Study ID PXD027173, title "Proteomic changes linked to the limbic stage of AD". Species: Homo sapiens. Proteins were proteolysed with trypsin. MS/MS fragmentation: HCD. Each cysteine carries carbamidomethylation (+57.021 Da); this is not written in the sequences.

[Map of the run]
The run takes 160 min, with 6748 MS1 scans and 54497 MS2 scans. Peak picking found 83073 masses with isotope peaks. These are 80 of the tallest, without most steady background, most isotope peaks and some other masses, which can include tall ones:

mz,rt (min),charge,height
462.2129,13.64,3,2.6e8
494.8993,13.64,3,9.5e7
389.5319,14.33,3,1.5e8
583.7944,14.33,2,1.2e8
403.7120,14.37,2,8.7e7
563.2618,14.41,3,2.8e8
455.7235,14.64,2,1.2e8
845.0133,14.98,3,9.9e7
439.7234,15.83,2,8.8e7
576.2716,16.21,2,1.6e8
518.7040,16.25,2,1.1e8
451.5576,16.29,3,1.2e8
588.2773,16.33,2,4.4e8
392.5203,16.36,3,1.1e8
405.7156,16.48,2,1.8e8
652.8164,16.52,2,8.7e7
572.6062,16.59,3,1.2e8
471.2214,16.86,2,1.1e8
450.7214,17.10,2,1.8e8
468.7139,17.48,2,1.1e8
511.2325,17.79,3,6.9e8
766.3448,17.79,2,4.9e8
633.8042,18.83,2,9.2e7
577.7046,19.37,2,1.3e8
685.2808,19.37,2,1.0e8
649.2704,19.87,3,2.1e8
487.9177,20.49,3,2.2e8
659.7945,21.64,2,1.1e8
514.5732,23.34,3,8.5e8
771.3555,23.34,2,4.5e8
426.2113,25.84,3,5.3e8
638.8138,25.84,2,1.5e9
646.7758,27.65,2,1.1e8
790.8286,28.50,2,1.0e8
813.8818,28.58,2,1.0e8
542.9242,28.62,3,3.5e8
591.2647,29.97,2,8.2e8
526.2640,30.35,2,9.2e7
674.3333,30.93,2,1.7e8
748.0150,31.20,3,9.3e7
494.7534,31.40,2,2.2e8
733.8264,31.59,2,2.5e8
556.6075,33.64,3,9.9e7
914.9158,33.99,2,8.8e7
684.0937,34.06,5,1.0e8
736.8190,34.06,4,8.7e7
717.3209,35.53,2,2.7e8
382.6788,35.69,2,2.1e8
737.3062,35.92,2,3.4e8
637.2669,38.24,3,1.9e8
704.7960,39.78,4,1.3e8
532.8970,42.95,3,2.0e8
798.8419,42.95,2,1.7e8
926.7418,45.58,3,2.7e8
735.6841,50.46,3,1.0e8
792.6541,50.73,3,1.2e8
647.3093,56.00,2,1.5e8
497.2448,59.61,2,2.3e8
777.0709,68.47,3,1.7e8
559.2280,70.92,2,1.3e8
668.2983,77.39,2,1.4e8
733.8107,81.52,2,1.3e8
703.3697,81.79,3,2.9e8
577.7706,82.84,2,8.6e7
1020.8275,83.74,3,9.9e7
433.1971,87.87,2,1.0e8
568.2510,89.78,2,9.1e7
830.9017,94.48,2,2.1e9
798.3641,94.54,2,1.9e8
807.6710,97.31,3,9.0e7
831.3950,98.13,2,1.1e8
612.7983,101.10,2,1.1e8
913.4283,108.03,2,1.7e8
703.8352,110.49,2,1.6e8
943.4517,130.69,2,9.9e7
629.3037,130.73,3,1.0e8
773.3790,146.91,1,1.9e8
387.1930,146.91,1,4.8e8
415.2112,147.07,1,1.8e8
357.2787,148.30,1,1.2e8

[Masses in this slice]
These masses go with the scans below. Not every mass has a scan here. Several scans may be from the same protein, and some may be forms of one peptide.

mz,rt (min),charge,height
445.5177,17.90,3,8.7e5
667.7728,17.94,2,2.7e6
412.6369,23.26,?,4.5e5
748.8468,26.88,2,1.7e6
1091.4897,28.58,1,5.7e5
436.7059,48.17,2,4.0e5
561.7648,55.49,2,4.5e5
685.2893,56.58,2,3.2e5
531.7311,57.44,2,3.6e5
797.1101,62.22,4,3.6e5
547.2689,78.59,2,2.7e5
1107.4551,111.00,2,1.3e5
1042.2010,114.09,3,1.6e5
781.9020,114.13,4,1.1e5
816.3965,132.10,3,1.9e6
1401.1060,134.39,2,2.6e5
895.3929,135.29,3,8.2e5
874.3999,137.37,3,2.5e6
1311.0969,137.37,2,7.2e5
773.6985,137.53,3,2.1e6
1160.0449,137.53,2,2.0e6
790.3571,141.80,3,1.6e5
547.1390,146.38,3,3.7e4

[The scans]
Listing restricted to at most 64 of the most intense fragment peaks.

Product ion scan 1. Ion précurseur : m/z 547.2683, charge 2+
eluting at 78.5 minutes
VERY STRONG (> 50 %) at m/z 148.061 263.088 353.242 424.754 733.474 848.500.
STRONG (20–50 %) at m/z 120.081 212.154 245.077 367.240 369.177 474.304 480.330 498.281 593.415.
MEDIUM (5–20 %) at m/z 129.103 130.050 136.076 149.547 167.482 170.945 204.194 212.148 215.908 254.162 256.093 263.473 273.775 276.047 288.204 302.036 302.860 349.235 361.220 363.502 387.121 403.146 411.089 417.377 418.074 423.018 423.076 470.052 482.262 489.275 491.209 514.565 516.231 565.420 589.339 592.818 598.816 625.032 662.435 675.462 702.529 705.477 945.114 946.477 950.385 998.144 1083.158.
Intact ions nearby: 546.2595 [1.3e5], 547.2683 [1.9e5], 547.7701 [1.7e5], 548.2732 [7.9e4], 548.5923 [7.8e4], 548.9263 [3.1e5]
Proposed sequence: RPLLLS[+79.9663]ADE (confident)
Protein: Major facilitator superfamily domain-containing protein 4A (MFSD4A, Q8N468)
Fragment annotation:
- 848.50: b8-H3PO4
- 424.75: b8-H3PO4²⁺
- 733.47: b7-H3PO4
- 263.09: y2
- 148.06: y1
- 480.33: b4
- 498.28: prec-H3PO4²⁺
- 593.42: b5
- 245.08: y2-H2O
- 662.44: b6-H3PO4
- 130.05: y1-H2O
- 254.16: b2
- 565.42: a5
- 403.15: y4-H3PO4
- 946.48: b8
- 516.23: y5-H3PO4
- 349.24: b3-H2O
- 288.20: b5-H2O²⁺

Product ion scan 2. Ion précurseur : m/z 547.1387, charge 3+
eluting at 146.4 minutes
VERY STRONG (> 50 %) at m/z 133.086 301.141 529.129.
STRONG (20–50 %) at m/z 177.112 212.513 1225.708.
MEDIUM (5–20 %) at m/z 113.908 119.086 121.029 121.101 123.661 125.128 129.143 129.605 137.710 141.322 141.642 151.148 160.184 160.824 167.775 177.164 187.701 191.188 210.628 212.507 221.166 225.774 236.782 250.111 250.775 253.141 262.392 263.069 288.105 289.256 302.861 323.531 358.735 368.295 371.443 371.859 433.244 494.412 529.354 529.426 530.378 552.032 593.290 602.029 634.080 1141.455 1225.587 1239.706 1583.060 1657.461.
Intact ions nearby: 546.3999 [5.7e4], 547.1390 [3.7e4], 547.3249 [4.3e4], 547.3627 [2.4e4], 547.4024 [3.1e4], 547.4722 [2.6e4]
Proposed sequence: no reliable match

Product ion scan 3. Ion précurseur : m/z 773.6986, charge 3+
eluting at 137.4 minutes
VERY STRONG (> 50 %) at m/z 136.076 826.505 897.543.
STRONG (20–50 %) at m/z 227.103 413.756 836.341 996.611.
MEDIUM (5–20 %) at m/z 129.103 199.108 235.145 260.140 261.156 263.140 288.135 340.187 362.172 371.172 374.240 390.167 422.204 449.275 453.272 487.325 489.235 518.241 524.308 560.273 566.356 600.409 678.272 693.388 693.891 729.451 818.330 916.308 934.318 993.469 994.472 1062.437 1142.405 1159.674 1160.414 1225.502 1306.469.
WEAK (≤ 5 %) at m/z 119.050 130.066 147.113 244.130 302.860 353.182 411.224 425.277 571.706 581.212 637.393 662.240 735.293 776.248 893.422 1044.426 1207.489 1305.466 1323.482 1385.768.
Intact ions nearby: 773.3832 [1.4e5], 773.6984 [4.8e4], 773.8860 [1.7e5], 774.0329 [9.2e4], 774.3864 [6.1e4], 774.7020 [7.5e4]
Proposed sequence: TWT[+79.9663]FCGTPEYVAPEIILNK (fairly confident); or T[+79.9663]WTFCGTPEYVAPEIILNK (doubtful)
The fragments leave the site open.
Protein: cGMP-dependent protein kinase 1 (PRKG1, Q13976)
Fragment annotation (top candidate):
- 826.51: y7
- 136.08: Y immonium
- 897.54: y8
- 227.10: internal PE
- 413.76: y7²⁺
- 836.34: b7-H3PO4
- 996.61: y9
- 1160.41: b9
- 340.19: internal PEI
- 374.24: y3
- 1062.44: b9-H3PO4
- 390.17: internal PEY
- 199.11: internal TP
- 453.27: internal PEII
- 487.33: y4
- 1225.50: b10-H3PO4
- 600.41: y5
- 1159.67: y10
- 261.16: y2
- 934.32: b7
- 693.89: y12²⁺+i
- 288.14: b2
- 449.28: y8²⁺
- 1142.41: b9-H2O
- 129.10: y1-H2O
- 693.39: y12²⁺
- 916.31: b7-H2O
- 235.15: internal YV-CO
- 729.45: y6
- 518.24: b4-H3PO4
- 566.36: internal PEIIL
- 260.14: a2
- 489.24: internal PEYV
- 371.17: b3-H3PO4
- 678.27: b5-H3PO4
- 560.27: internal PEYVA
- 263.14: internal YV
- 1306.47: b10-H2O+i
- 147.11: y1
- 1323.48: b10
- 735.29: b6-H3PO4
- 411.22: internal APEI
- 244.13: y2-NH3
- 1305.47: b10-H2O
- 776.25: b5
- 1385.77: y12

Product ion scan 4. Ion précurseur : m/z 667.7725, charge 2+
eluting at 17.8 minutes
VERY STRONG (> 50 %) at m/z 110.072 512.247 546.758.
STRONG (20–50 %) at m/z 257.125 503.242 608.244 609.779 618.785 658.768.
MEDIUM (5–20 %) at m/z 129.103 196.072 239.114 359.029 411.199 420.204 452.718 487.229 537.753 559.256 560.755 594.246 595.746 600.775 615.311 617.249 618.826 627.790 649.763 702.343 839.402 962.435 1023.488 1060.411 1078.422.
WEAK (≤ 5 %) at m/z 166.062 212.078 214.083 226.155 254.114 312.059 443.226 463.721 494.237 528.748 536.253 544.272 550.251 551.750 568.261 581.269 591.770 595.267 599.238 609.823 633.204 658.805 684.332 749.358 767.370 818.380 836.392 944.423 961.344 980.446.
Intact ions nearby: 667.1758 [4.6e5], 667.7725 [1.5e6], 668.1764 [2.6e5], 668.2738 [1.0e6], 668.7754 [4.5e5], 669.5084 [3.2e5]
Proposed sequence: GSS[+79.9663]PSHSATSVHT (confident)
Protein: Phosphatidylinositol-3-phosphate phosphatase MTMR1 (MTMR1, Q13613)
Fragment annotation:
- 512.25: y10²⁺
- 546.76: y11-H3PO4²⁺
- 110.07: H immonium
- 658.77: prec-H2O²⁺
- 257.13: y2
- 618.79: prec-H3PO4²⁺
- 503.24: y10-H2O²⁺
- 608.24: b12²⁺
- 1023.49: y10
- 1060.41: b11-H2O
- 420.20: y8²⁺
- 1078.42: b11
- 702.34: y7
- 239.11: y2-H2O
- 411.20: y8-H2O²⁺
- 839.40: y8
- 559.26: b12-H3PO4²⁺
- 595.75: y11²⁺
- 615.31: y6
- 581.27: internal PSHSAT
- 599.24: b12-H2O²⁺
- 544.27: y5
- 980.45: b11-H3PO4
- 214.08: b3-H3PO4
- 684.33: y7-H2O
- 312.06: b3
- 463.72: y9²⁺
- 443.23: y4
- 633.20: b6
- 961.34: b10-H2O

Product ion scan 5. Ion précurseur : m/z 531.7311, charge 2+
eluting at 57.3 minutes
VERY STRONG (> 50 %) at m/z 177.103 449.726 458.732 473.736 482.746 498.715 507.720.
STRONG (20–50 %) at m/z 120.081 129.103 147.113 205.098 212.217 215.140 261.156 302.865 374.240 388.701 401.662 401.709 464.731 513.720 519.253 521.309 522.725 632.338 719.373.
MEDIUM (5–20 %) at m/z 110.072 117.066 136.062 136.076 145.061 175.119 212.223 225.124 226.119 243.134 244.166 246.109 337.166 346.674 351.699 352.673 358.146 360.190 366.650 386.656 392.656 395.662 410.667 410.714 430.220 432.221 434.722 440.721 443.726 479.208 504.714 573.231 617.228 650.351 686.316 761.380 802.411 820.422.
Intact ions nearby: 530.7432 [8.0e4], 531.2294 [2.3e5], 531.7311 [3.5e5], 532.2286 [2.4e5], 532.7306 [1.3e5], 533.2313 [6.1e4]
Proposed sequence: SGTS[+79.9663]EFLNK (confident)
Protein: Endoplasmin (HSP90B1, P14625)
Fragment annotation:
- 482.75: prec-H3PO4²⁺
- 522.73: prec-H2O²⁺
- 129.10: y1-H2O
- 261.16: y2
- 120.08: F immonium
- 147.11: y1
- 374.24: y3
- 521.31: y4
- 719.37: y6-H3PO4
- 632.34: y5-H2O
- 145.06: b2
- 820.42: y7-H3PO4
- 479.21: y8-H2O²⁺
- 117.07: a2
- 246.11: b3
- 410.71: y7-H3PO4²⁺
- 360.19: y6-H3PO4²⁺
- 650.35: y5

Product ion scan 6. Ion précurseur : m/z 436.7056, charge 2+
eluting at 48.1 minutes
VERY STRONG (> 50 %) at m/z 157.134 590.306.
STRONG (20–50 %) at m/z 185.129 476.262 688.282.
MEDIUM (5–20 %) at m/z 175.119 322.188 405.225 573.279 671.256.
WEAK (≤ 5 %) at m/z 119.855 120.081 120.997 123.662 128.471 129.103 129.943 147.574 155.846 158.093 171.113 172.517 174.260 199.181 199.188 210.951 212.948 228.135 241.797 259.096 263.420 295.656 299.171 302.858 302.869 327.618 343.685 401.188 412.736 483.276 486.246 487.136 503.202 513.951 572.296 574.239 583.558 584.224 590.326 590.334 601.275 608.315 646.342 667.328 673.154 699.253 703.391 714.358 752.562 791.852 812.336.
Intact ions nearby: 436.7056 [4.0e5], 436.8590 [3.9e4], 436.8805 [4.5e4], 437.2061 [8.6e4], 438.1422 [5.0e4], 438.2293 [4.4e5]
Proposed sequence: ALNAT[+79.9663]FR (confident)
Protein: Sorting nexin-4 (SNX4, O95219)
Fragment annotation:
- 157.13: a2
- 590.31: y5-H3PO4
- 688.28: y5
- 476.26: y4-H3PO4
- 185.13: b2
- 322.19: y2
- 405.23: y3-H3PO4
- 175.12: y1
- 671.26: y5-NH3
- 299.17: b3
- 228.14: internal LN
- 574.24: y4
- 295.66: y5-H3PO4²⁺
- 401.19: y6²⁺
- 703.39: y6-H3PO4
- 120.08: F immonium
- 158.09: y1-NH3
- 503.20: y3

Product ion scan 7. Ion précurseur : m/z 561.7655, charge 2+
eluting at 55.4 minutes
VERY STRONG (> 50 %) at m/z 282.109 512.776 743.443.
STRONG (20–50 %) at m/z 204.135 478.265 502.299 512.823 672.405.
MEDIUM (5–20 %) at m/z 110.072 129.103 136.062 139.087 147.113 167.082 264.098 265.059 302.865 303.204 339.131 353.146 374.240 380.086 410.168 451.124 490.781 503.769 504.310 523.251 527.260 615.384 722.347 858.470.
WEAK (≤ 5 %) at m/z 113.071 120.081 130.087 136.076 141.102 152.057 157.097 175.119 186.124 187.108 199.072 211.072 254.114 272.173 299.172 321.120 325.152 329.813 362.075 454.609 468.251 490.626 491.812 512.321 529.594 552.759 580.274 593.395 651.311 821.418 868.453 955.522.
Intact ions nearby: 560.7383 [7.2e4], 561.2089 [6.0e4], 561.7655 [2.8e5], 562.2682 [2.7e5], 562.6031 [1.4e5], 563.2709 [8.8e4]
Proposed sequence: S[+79.9663]PDAGLGAAVGK (confident)
Protein: Sorting nexin-4 (SNX4, O95219)
Fragment annotation:
- 512.78: prec-H3PO4²⁺
- 282.11: b3-H3PO4
- 743.44: y9
- 672.41: y8
- 204.14: y2
- 502.30: y6
- 478.27: y11²⁺
- 410.17: b5-H3PO4
- 858.47: y10
- 129.10: y1-H2O
- 265.06: b2
- 615.38: y7
- 303.20: y3
- 167.08: b2-H3PO4
- 353.15: b4-H3PO4
- 380.09: b3
- 147.11: y1
- 374.24: y4
- 722.35: b9-H3PO4
- 451.12: b4
- 523.25: b6-H3PO4
- 651.31: b8-H3PO4
- 186.12: y2-H2O
- 130.09: y1-NH3
- 552.76: prec-H2O²⁺
- 580.27: b7-H3PO4
- 955.52: y11
- 821.42: b10-H3PO4
- 362.08: b3-H2O
- 187.11: y2-NH3
- 157.10: internal VG
- 299.17: internal AGLG

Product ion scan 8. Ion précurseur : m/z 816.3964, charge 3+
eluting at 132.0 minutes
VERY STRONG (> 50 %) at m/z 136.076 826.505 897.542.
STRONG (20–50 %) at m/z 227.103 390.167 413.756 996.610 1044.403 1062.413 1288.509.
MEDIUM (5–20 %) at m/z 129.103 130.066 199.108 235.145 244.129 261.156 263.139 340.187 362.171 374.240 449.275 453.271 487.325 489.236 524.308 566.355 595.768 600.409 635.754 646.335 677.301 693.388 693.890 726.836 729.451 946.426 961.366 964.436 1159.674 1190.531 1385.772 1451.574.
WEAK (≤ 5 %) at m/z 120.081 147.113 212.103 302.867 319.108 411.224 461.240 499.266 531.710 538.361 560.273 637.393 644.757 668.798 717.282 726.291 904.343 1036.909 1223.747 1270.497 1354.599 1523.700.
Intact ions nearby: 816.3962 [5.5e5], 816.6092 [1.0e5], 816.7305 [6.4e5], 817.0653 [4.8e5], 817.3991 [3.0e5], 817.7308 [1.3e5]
Compared with scan 3, the neutral mass is about 128.09 Da heavier. The peaks in common include scan 3's y7, y7²⁺, y8, y8²⁺, y9, y10, y12 and y12²⁺. Shifted by that mass: that scan's b5 to 904.34 (b6 here), b7 to 1062.41 (b8 here), b9 to 1288.51 (b10 here), b10 to 1451.57 (b11 here).
Proposed sequence: KT[+79.9663]WTFCGTPEYVAPEIILNK (tentative); or KTWT[+79.9663]FCGTPEYVAPEIILNK (tentative)
The fragments leave the site open.
Protein: cGMP-dependent protein kinase 1 (PRKG1, Q13976)
Fragment annotation (top candidate):
- 826.51: y7
- 897.54: y8
- 136.08: Y immonium
- 227.10: internal PE
- 413.76: y7²⁺
- 1062.41: b8
- 996.61: y9
- 1044.40: b8-H2O
- 1288.51: b10
- 390.17: internal PEY
- 693.89: y12²⁺+i
- 374.24: y3
- 1159.67: y10
- 693.39: y12²⁺
- 964.44: b8-H3PO4
- 453.27: internal PEII
- 449.28: y8²⁺
- 129.10: y1-H2O
- 199.11: internal TP
- 487.33: y4
- 340.19: internal PEI
- 1451.57: b11
- 261.16: y2
- 677.30: b11-H3PO4²⁺
- 600.41: y5
- 726.84: b12-H3PO4²⁺
- 595.77: b10-H3PO4²⁺
- 235.15: internal YV-CO
- 1190.53: b10-H3PO4
- 1385.77: y12
- 244.13: y2-NH3
- 263.14: internal YV
- 566.36: internal PEIIL
- 489.24: internal PEYV
- 646.34: b5-H3PO4
- 729.45: y6
- 635.75: b10-H2O²⁺
- 961.37: b7
- 560.27: internal PEYVA
- 499.27: b4-H3PO4
- 717.28: b11-H2O²⁺
- 120.08: F immonium
- 531.71: b8²⁺
- 644.76: b10²⁺
- 904.34: b6
- 147.11: y1
- 411.22: internal APEI
- 726.29: b11²⁺
- 319.11: internal CGT
- 1523.70: b13-H3PO4
- 1270.50: b10-H2O

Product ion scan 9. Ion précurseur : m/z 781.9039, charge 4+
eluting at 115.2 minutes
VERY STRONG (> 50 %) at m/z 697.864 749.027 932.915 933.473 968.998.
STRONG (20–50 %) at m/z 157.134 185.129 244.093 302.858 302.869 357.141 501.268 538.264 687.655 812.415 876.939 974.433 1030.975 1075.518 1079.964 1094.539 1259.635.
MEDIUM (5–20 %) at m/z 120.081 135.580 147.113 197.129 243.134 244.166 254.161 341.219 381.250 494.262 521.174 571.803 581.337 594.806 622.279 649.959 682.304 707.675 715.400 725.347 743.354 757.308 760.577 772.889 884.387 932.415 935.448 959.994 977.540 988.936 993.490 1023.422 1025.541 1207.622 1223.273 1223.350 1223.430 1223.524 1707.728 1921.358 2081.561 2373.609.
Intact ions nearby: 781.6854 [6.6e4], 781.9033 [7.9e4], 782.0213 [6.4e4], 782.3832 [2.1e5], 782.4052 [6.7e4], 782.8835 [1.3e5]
Proposed sequence: RPLLLS[+79.9663]ADELALETQPPEKEDASSLPPK (fairly confident)
Protein: Major facilitator superfamily domain-containing protein 4A (MFSD4A, Q8N468)
Fragment annotation:
- 969.00: y18²⁺
- 933.47: y17²⁺
- 697.86: y13²⁺
- 1075.52: b9
- 876.94: y16²⁺
- 812.42: y15²⁺
- 538.26: b9²⁺
- 1259.64: b11
- 341.22: y3
- 594.81: b10²⁺
- 244.17: y2
- 581.34: b11-H3PO4²⁺
- 977.54: b9-H3PO4
- 993.49: b27³⁺
- 147.11: y1
- 254.16: b2
- 1025.54: y19²⁺
- 959.99: y18-H2O²⁺

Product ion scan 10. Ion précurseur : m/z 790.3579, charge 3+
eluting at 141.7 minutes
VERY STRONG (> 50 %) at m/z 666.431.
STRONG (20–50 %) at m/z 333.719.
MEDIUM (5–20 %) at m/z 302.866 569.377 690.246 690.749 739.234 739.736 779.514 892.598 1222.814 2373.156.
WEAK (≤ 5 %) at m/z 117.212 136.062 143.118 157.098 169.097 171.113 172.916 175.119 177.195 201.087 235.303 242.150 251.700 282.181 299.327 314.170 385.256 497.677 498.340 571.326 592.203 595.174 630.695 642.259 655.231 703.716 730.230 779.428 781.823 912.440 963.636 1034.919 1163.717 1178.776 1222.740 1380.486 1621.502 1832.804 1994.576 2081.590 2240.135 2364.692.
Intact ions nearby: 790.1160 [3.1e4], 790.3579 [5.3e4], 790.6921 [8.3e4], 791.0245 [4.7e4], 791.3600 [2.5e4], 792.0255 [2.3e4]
Proposed sequence: none found

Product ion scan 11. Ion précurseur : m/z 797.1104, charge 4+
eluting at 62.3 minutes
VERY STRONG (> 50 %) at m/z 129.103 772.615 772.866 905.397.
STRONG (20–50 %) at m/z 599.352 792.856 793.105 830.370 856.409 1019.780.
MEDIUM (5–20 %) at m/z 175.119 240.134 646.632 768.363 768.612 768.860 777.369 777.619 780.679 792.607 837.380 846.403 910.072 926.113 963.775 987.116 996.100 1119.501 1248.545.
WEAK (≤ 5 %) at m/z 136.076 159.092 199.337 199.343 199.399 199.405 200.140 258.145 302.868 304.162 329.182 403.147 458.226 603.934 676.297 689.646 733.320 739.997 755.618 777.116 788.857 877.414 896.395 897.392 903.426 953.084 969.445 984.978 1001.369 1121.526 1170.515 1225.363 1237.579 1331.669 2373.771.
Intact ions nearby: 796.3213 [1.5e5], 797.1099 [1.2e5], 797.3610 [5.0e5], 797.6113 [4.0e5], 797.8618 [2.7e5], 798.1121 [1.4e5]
Proposed sequence: KAEESMGIGSEEKPGTGRDEAEMS[+79.9663]PVVER (confident)
Protein: Paralemmin-3 (PALM3, A6NDB9)
Fragment annotation:
- 772.87: prec-H3PO4⁴⁺+i
- 905.40: y16²⁺
- 772.62: prec-H3PO4⁴⁺
- 792.86: prec-NH3⁴⁺
- 793.11: prec-NH3⁴⁺+i
- 856.41: y16-H3PO4²⁺
- 599.35: y5
- 1019.78: y28³⁺
- 1248.55: b12
- 996.10: y27³⁺
- 846.40: b8
- 792.61: prec-H2O⁴⁺
- 175.12: y1
- 910.07: y25³⁺
- 240.13: internal EK-H2O
- 646.63: y17³⁺
- 1119.50: b11
- 780.68: y21³⁺
- 837.38: y23³⁺
- 969.45: y17²⁺
- 200.14: b2
- 1170.52: y21²⁺
- 733.32: b7
- 603.93: y16³⁺
- 304.16: y2
- 403.15: internal GSEE
- 676.30: b6
- 953.08: y26³⁺
- 458.23: b4
- 689.65: y18³⁺
- 1121.53: y21-H3PO4²⁺
- 903.43: b9
- 329.18: b3
- 897.39: y7
- 984.98: y18-H3PO4²⁺
- 896.40: y16-H2O²⁺
- 258.15: internal EK

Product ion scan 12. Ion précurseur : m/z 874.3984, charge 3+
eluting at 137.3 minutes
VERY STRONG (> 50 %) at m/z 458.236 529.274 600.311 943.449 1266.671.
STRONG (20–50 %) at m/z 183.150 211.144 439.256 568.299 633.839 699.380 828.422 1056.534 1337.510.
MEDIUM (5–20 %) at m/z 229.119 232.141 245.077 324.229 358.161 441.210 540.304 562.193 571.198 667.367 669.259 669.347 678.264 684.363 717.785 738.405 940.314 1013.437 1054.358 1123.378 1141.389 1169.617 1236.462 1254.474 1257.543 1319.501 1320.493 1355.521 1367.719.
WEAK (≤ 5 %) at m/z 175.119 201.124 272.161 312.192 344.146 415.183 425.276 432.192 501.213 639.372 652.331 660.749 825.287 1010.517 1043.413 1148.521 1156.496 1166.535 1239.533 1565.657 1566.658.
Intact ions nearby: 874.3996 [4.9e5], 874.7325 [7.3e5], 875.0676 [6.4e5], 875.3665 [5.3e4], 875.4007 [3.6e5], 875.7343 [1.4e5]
Proposed sequence: TGLCS[+79.9663]PEDNSLTPLLDEVAAPEGR (confident)
Protein: Protein FAM171A2 (FAM171A2, A8MVW0)
Fragment annotation:
- 600.31: y6
- 458.24: y4
- 529.27: y5
- 943.45: y9
- 1266.67: y12
- 633.84: y12²⁺
- 1337.51: b12-H2O
- 439.26: internal PLLD
- 699.38: y7
- 211.14: internal PL
- 568.30: internal PLLDE
- 1056.53: y10
- 183.15: internal PL-CO
- 828.42: y8
- 1355.52: b12
- 232.14: y2
- 324.23: internal PLL
- 1123.38: b10-H2O
- 684.36: y13²⁺
- 1141.39: b10
- 667.37: internal PLLDEV
- 1236.46: b11-H2O
- 1367.72: y13
- 245.08: internal ED
- 358.16: internal LDE
- 1257.54: b12-H3PO4
- 1254.47: b11
- 940.31: b8
- 1169.62: y11
- 441.21: y4-NH3
- 229.12: internal LD
- 1054.36: b9
- 312.19: internal LTP
- 1566.66: b14+i
- 272.16: b3
- 432.19: b4
- 501.21: b5-H3PO4
- 344.15: internal DEV
- 1565.66: b14
- 825.29: b7
- 1156.50: b11-H3PO4
- 1043.41: b10-H3PO4
- 175.12: y1
- 415.18: internal DEVA
- 201.12: internal SL
- 425.28: internal LTPL

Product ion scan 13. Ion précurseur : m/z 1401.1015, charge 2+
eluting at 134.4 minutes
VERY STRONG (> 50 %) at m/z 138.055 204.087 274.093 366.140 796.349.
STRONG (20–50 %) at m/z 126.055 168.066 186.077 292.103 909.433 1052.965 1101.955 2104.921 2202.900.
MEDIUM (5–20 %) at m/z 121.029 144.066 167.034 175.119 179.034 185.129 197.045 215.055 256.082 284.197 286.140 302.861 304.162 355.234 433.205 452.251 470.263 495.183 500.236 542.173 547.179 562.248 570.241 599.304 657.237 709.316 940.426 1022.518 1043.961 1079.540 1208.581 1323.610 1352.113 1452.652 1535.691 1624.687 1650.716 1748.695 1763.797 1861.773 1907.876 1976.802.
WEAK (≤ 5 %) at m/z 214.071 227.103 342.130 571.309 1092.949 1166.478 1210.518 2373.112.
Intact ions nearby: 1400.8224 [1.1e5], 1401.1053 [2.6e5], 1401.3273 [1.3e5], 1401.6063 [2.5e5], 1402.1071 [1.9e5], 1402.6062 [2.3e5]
Proposed sequence: ALVADEPEDLDT[+79.9663]EDEGLISFEEER (confident)
Protein: ATP-binding cassette sub-family A member 2 (ABCA2, Q9BZC7)
Fragment annotation:
- 796.35: y6
- 909.43: y7
- 1052.97: y18-H3PO4²⁺
- 1101.96: y18²⁺
- 2202.90: y18
- 2104.92: y18-H3PO4
- 1079.54: y9
- 599.30: b6
- 709.32: y5
- 284.20: b3
- 1650.72: y14-H3PO4
- 562.25: y4
- 1323.61: y11
- 433.21: y3
- 175.12: y1
- 1535.69: y13-H3PO4
- 1208.58: y10
- 1452.65: y12
- 185.13: b2
- 470.26: b5
- 1748.70: y14
- 570.24: internal PEDLD
- 1352.11: prec-H3PO4²⁺
- 1976.80: y16
- 1022.52: y8
- 1763.80: y15-H3PO4
- 452.25: b5-H2O
- 940.43: b9
- 1861.77: y15
- 286.14: internal VAD
- 355.23: b4
- 1624.69: b15-H3PO4
- 304.16: y2
- 1907.88: b18-H3PO4
- 227.10: internal EP
- 571.31: a6
- 1092.95: y18-H2O²⁺
- 1166.48: y19²⁺
- 1210.52: y21-H3PO4²⁺
- 342.13: internal DEP

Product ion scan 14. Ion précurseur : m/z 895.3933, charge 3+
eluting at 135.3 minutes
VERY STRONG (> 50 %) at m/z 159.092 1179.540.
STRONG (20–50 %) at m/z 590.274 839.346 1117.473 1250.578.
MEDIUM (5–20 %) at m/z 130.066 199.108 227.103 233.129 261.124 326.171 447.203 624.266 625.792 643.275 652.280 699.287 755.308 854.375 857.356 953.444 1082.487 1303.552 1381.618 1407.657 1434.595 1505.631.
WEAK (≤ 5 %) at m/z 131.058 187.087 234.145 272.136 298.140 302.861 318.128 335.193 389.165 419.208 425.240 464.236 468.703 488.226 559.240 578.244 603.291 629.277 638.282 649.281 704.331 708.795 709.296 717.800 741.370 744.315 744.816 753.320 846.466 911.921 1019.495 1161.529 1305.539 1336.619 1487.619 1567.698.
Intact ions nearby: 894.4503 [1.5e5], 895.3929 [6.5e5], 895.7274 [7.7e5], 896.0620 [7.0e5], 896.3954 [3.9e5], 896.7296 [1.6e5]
Proposed sequence: RDS[+79.9663]FIGTPYWMAPEVVMCETSK (confident)
Protein: STE20-like serine/threonine-protein kinase (SLK, Q9H2G2)
Fragment annotation:
- 1179.54: y10
- 590.27: y10²⁺
- 1117.47: b9
- 839.35: b7-H2O
- 1250.58: y11
- 755.31: y6
- 854.38: y7
- 227.10: internal PE
- 1505.63: b12
- 953.44: y8
- 652.28: b10²⁺
- 1303.55: b10
- 326.17: internal PEV
- 857.36: b7
- 624.27: y5
- 1381.62: y12
- 699.29: b5
- 643.28: b10-H2O²⁺
- 447.20: internal PYW
- 233.13: internal PY-CO
- 625.79: y11²⁺
- 261.12: internal PY
- 1082.49: y9
- 1407.66: b12-H3PO4
- 1434.60: b11
- 199.11: internal TP
- 425.24: internal PEVV
- 468.70: b8-H2O²⁺
- 649.28: internal PYWMA
- 1019.50: b9-H3PO4
- 318.13: internal WM
- 709.30: b11-H2O²⁺+i
- 335.19: y3
- 717.80: b11²⁺
- 488.23: b4-H3PO4
- 559.24: b9²⁺
- 603.29: b10-H3PO4²⁺
- 389.17: internal WMA
- 744.82: b12-H2O²⁺+i
- 272.14: b2
- 234.15: y2
- 578.24: internal PYWM
- 753.32: b12²⁺
- 708.80: b11-H2O²⁺
- 744.32: b12-H2O²⁺
- 298.14: internal APE
- 704.33: b12-H3PO4²⁺
- 1567.70: y13
- 464.24: y4
- 1487.62: b12-H2O
- 1336.62: b11-H3PO4
- 1161.53: y10-H2O

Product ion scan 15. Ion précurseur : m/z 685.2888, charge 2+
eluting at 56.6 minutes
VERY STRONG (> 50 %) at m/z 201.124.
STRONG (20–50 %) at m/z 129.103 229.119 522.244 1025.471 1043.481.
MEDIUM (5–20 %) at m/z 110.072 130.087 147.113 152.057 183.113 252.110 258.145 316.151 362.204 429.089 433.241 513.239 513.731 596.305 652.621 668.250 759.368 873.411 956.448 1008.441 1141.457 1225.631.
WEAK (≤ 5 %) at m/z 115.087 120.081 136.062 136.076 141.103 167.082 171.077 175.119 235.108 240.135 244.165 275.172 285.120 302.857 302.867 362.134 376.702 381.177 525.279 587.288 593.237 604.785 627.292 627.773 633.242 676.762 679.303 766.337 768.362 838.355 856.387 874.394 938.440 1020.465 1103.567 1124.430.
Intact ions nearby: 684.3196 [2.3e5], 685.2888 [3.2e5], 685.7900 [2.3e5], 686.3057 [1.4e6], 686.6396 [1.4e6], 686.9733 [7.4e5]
Proposed sequence: DIST[+79.9663]NYYASQK (confident)
Protein: Endoplasmin (HSP90B1, P14625)
Fragment annotation:
- 201.12: a2
- 229.12: b2
- 522.24: y9-H3PO4²⁺
- 1043.48: y9-H3PO4
- 129.10: y1-H2O
- 596.31: y5
- 433.24: y4
- 956.45: y8-H3PO4
- 759.37: y6
- 362.20: y3
- 147.11: y1
- 873.41: y7
- 1141.46: y9
- 258.15: y2-NH3
- 316.15: b3
- 130.09: y1-NH3
- 136.08: Y immonium
- 627.77: y10²⁺
- 275.17: y2
- 235.11: internal YA
- 1124.43: y9-NH3
- 856.39: y7-NH3

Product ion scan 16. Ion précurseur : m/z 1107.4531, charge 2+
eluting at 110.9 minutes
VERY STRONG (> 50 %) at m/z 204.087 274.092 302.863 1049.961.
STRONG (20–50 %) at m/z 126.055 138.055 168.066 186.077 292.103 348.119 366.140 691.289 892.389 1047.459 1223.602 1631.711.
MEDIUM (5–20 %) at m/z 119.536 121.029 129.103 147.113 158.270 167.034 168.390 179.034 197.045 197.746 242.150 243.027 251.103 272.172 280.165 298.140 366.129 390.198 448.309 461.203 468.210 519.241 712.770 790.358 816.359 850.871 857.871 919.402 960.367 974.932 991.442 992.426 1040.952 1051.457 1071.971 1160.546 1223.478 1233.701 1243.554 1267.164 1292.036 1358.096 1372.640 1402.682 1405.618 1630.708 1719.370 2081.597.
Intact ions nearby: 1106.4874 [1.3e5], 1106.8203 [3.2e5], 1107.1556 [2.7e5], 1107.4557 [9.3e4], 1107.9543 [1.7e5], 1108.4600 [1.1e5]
Proposed sequence: DSLTS[+79.9663]PEDELGAEVGDEAGDK (tentative); or DSLT[+79.9663]SPEDELGAEVGDEAGDK (doubtful); or DS[+79.9663]LTSPEDELGAEVGDEAGDK (doubtful)
The fragments leave the site open.
Protein: Protein FAM171A2 (FAM171A2, A8MVW0)
Fragment annotation (top candidate):
- 691.29: y7
- 1047.46: y11
- 1631.71: y16+i
- 390.20: y4
- 790.36: y8
- 298.14: b3-H2O
- 519.24: y5
- 1160.55: y12
- 1630.71: y16
- 147.11: y1
- 919.40: y9
- 129.10: y1-H2O

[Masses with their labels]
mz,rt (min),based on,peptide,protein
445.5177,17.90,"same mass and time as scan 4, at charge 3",GSS[+79.9663]PSHSATSVHT,MTMR1
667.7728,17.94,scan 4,GSS[+79.9663]PSHSATSVHT,MTMR1
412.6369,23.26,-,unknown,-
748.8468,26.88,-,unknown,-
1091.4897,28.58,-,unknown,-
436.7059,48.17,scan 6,ALNAT[+79.9663]FR,SNX4
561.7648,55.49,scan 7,S[+79.9663]PDAGLGAAVGK,SNX4
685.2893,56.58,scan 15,DIST[+79.9663]NYYASQK,HSP90B1
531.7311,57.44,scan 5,SGTS[+79.9663]EFLNK,HSP90B1
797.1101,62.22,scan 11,KAEESMGIGSEEKPGTGRDEAEMS[+79.9663]PVVER,PALM3
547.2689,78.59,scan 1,RPLLLS[+79.9663]ADE,MFSD4A
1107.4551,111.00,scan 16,DSLTS[+79.9663]PEDELGAEVGDEAGDK (site uncertain),FAM171A2
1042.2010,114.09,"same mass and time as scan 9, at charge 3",RPLLLS[+79.9663]ADELALETQPPEKEDASSLPPK,MFSD4A
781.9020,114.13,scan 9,RPLLLS[+79.9663]ADELALETQPPEKEDASSLPPK,MFSD4A
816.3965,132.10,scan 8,KT[+79.9663]WTFCGTPEYVAPEIILNK (site uncertain),PRKG1
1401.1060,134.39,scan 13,ALVADEPEDLDT[+79.9663]EDEGLISFEEER,ABCA2
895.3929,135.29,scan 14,RDS[+79.9663]FIGTPYWMAPEVVMCETSK,SLK
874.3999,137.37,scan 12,TGLCS[+79.9663]PEDNSLTPLLDEVAAPEGR,FAM171A2
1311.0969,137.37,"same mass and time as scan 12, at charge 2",TGLCS[+79.9663]PEDNSLTPLLDEVAAPEGR,FAM171A2
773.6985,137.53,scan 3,TWT[+79.9663]FCGTPEYVAPEIILNK (site uncertain),PRKG1
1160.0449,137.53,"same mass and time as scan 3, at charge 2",TWT[+79.9663]FCGTPEYVAPEIILNK (site uncertain),PRKG1
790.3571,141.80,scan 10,unknown,-
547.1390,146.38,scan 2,unknown,-

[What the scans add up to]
- Scans 1 and 9: 2 peptides of Major facilitator superfamily domain-containing protein 4A (MFSD4A, Q8N468). These scans cover residues 254-281 of its 514 residues.
- Scans 3 and 8: 2 peptides of cGMP-dependent protein kinase 1 (PRKG1, Q13976). These scans cover residues 514-533 of its 671 residues.
- Scans 5 and 15: 2 peptides of Endoplasmin (HSP90B1, P14625). These scans cover residues 169-177 and 672-682 of its 803 residues.
- Scans 6 and 7: 2 peptides of Sorting nexin-4 (SNX4, O95219). These scans cover residues 22-33 and 206-212 of its 450 residues.
- Scans 12 and 16: 2 peptides of Protein FAM171A2 (FAM171A2, A8MVW0). These scans cover residues 739-762 and 788-808 of its 826 residues.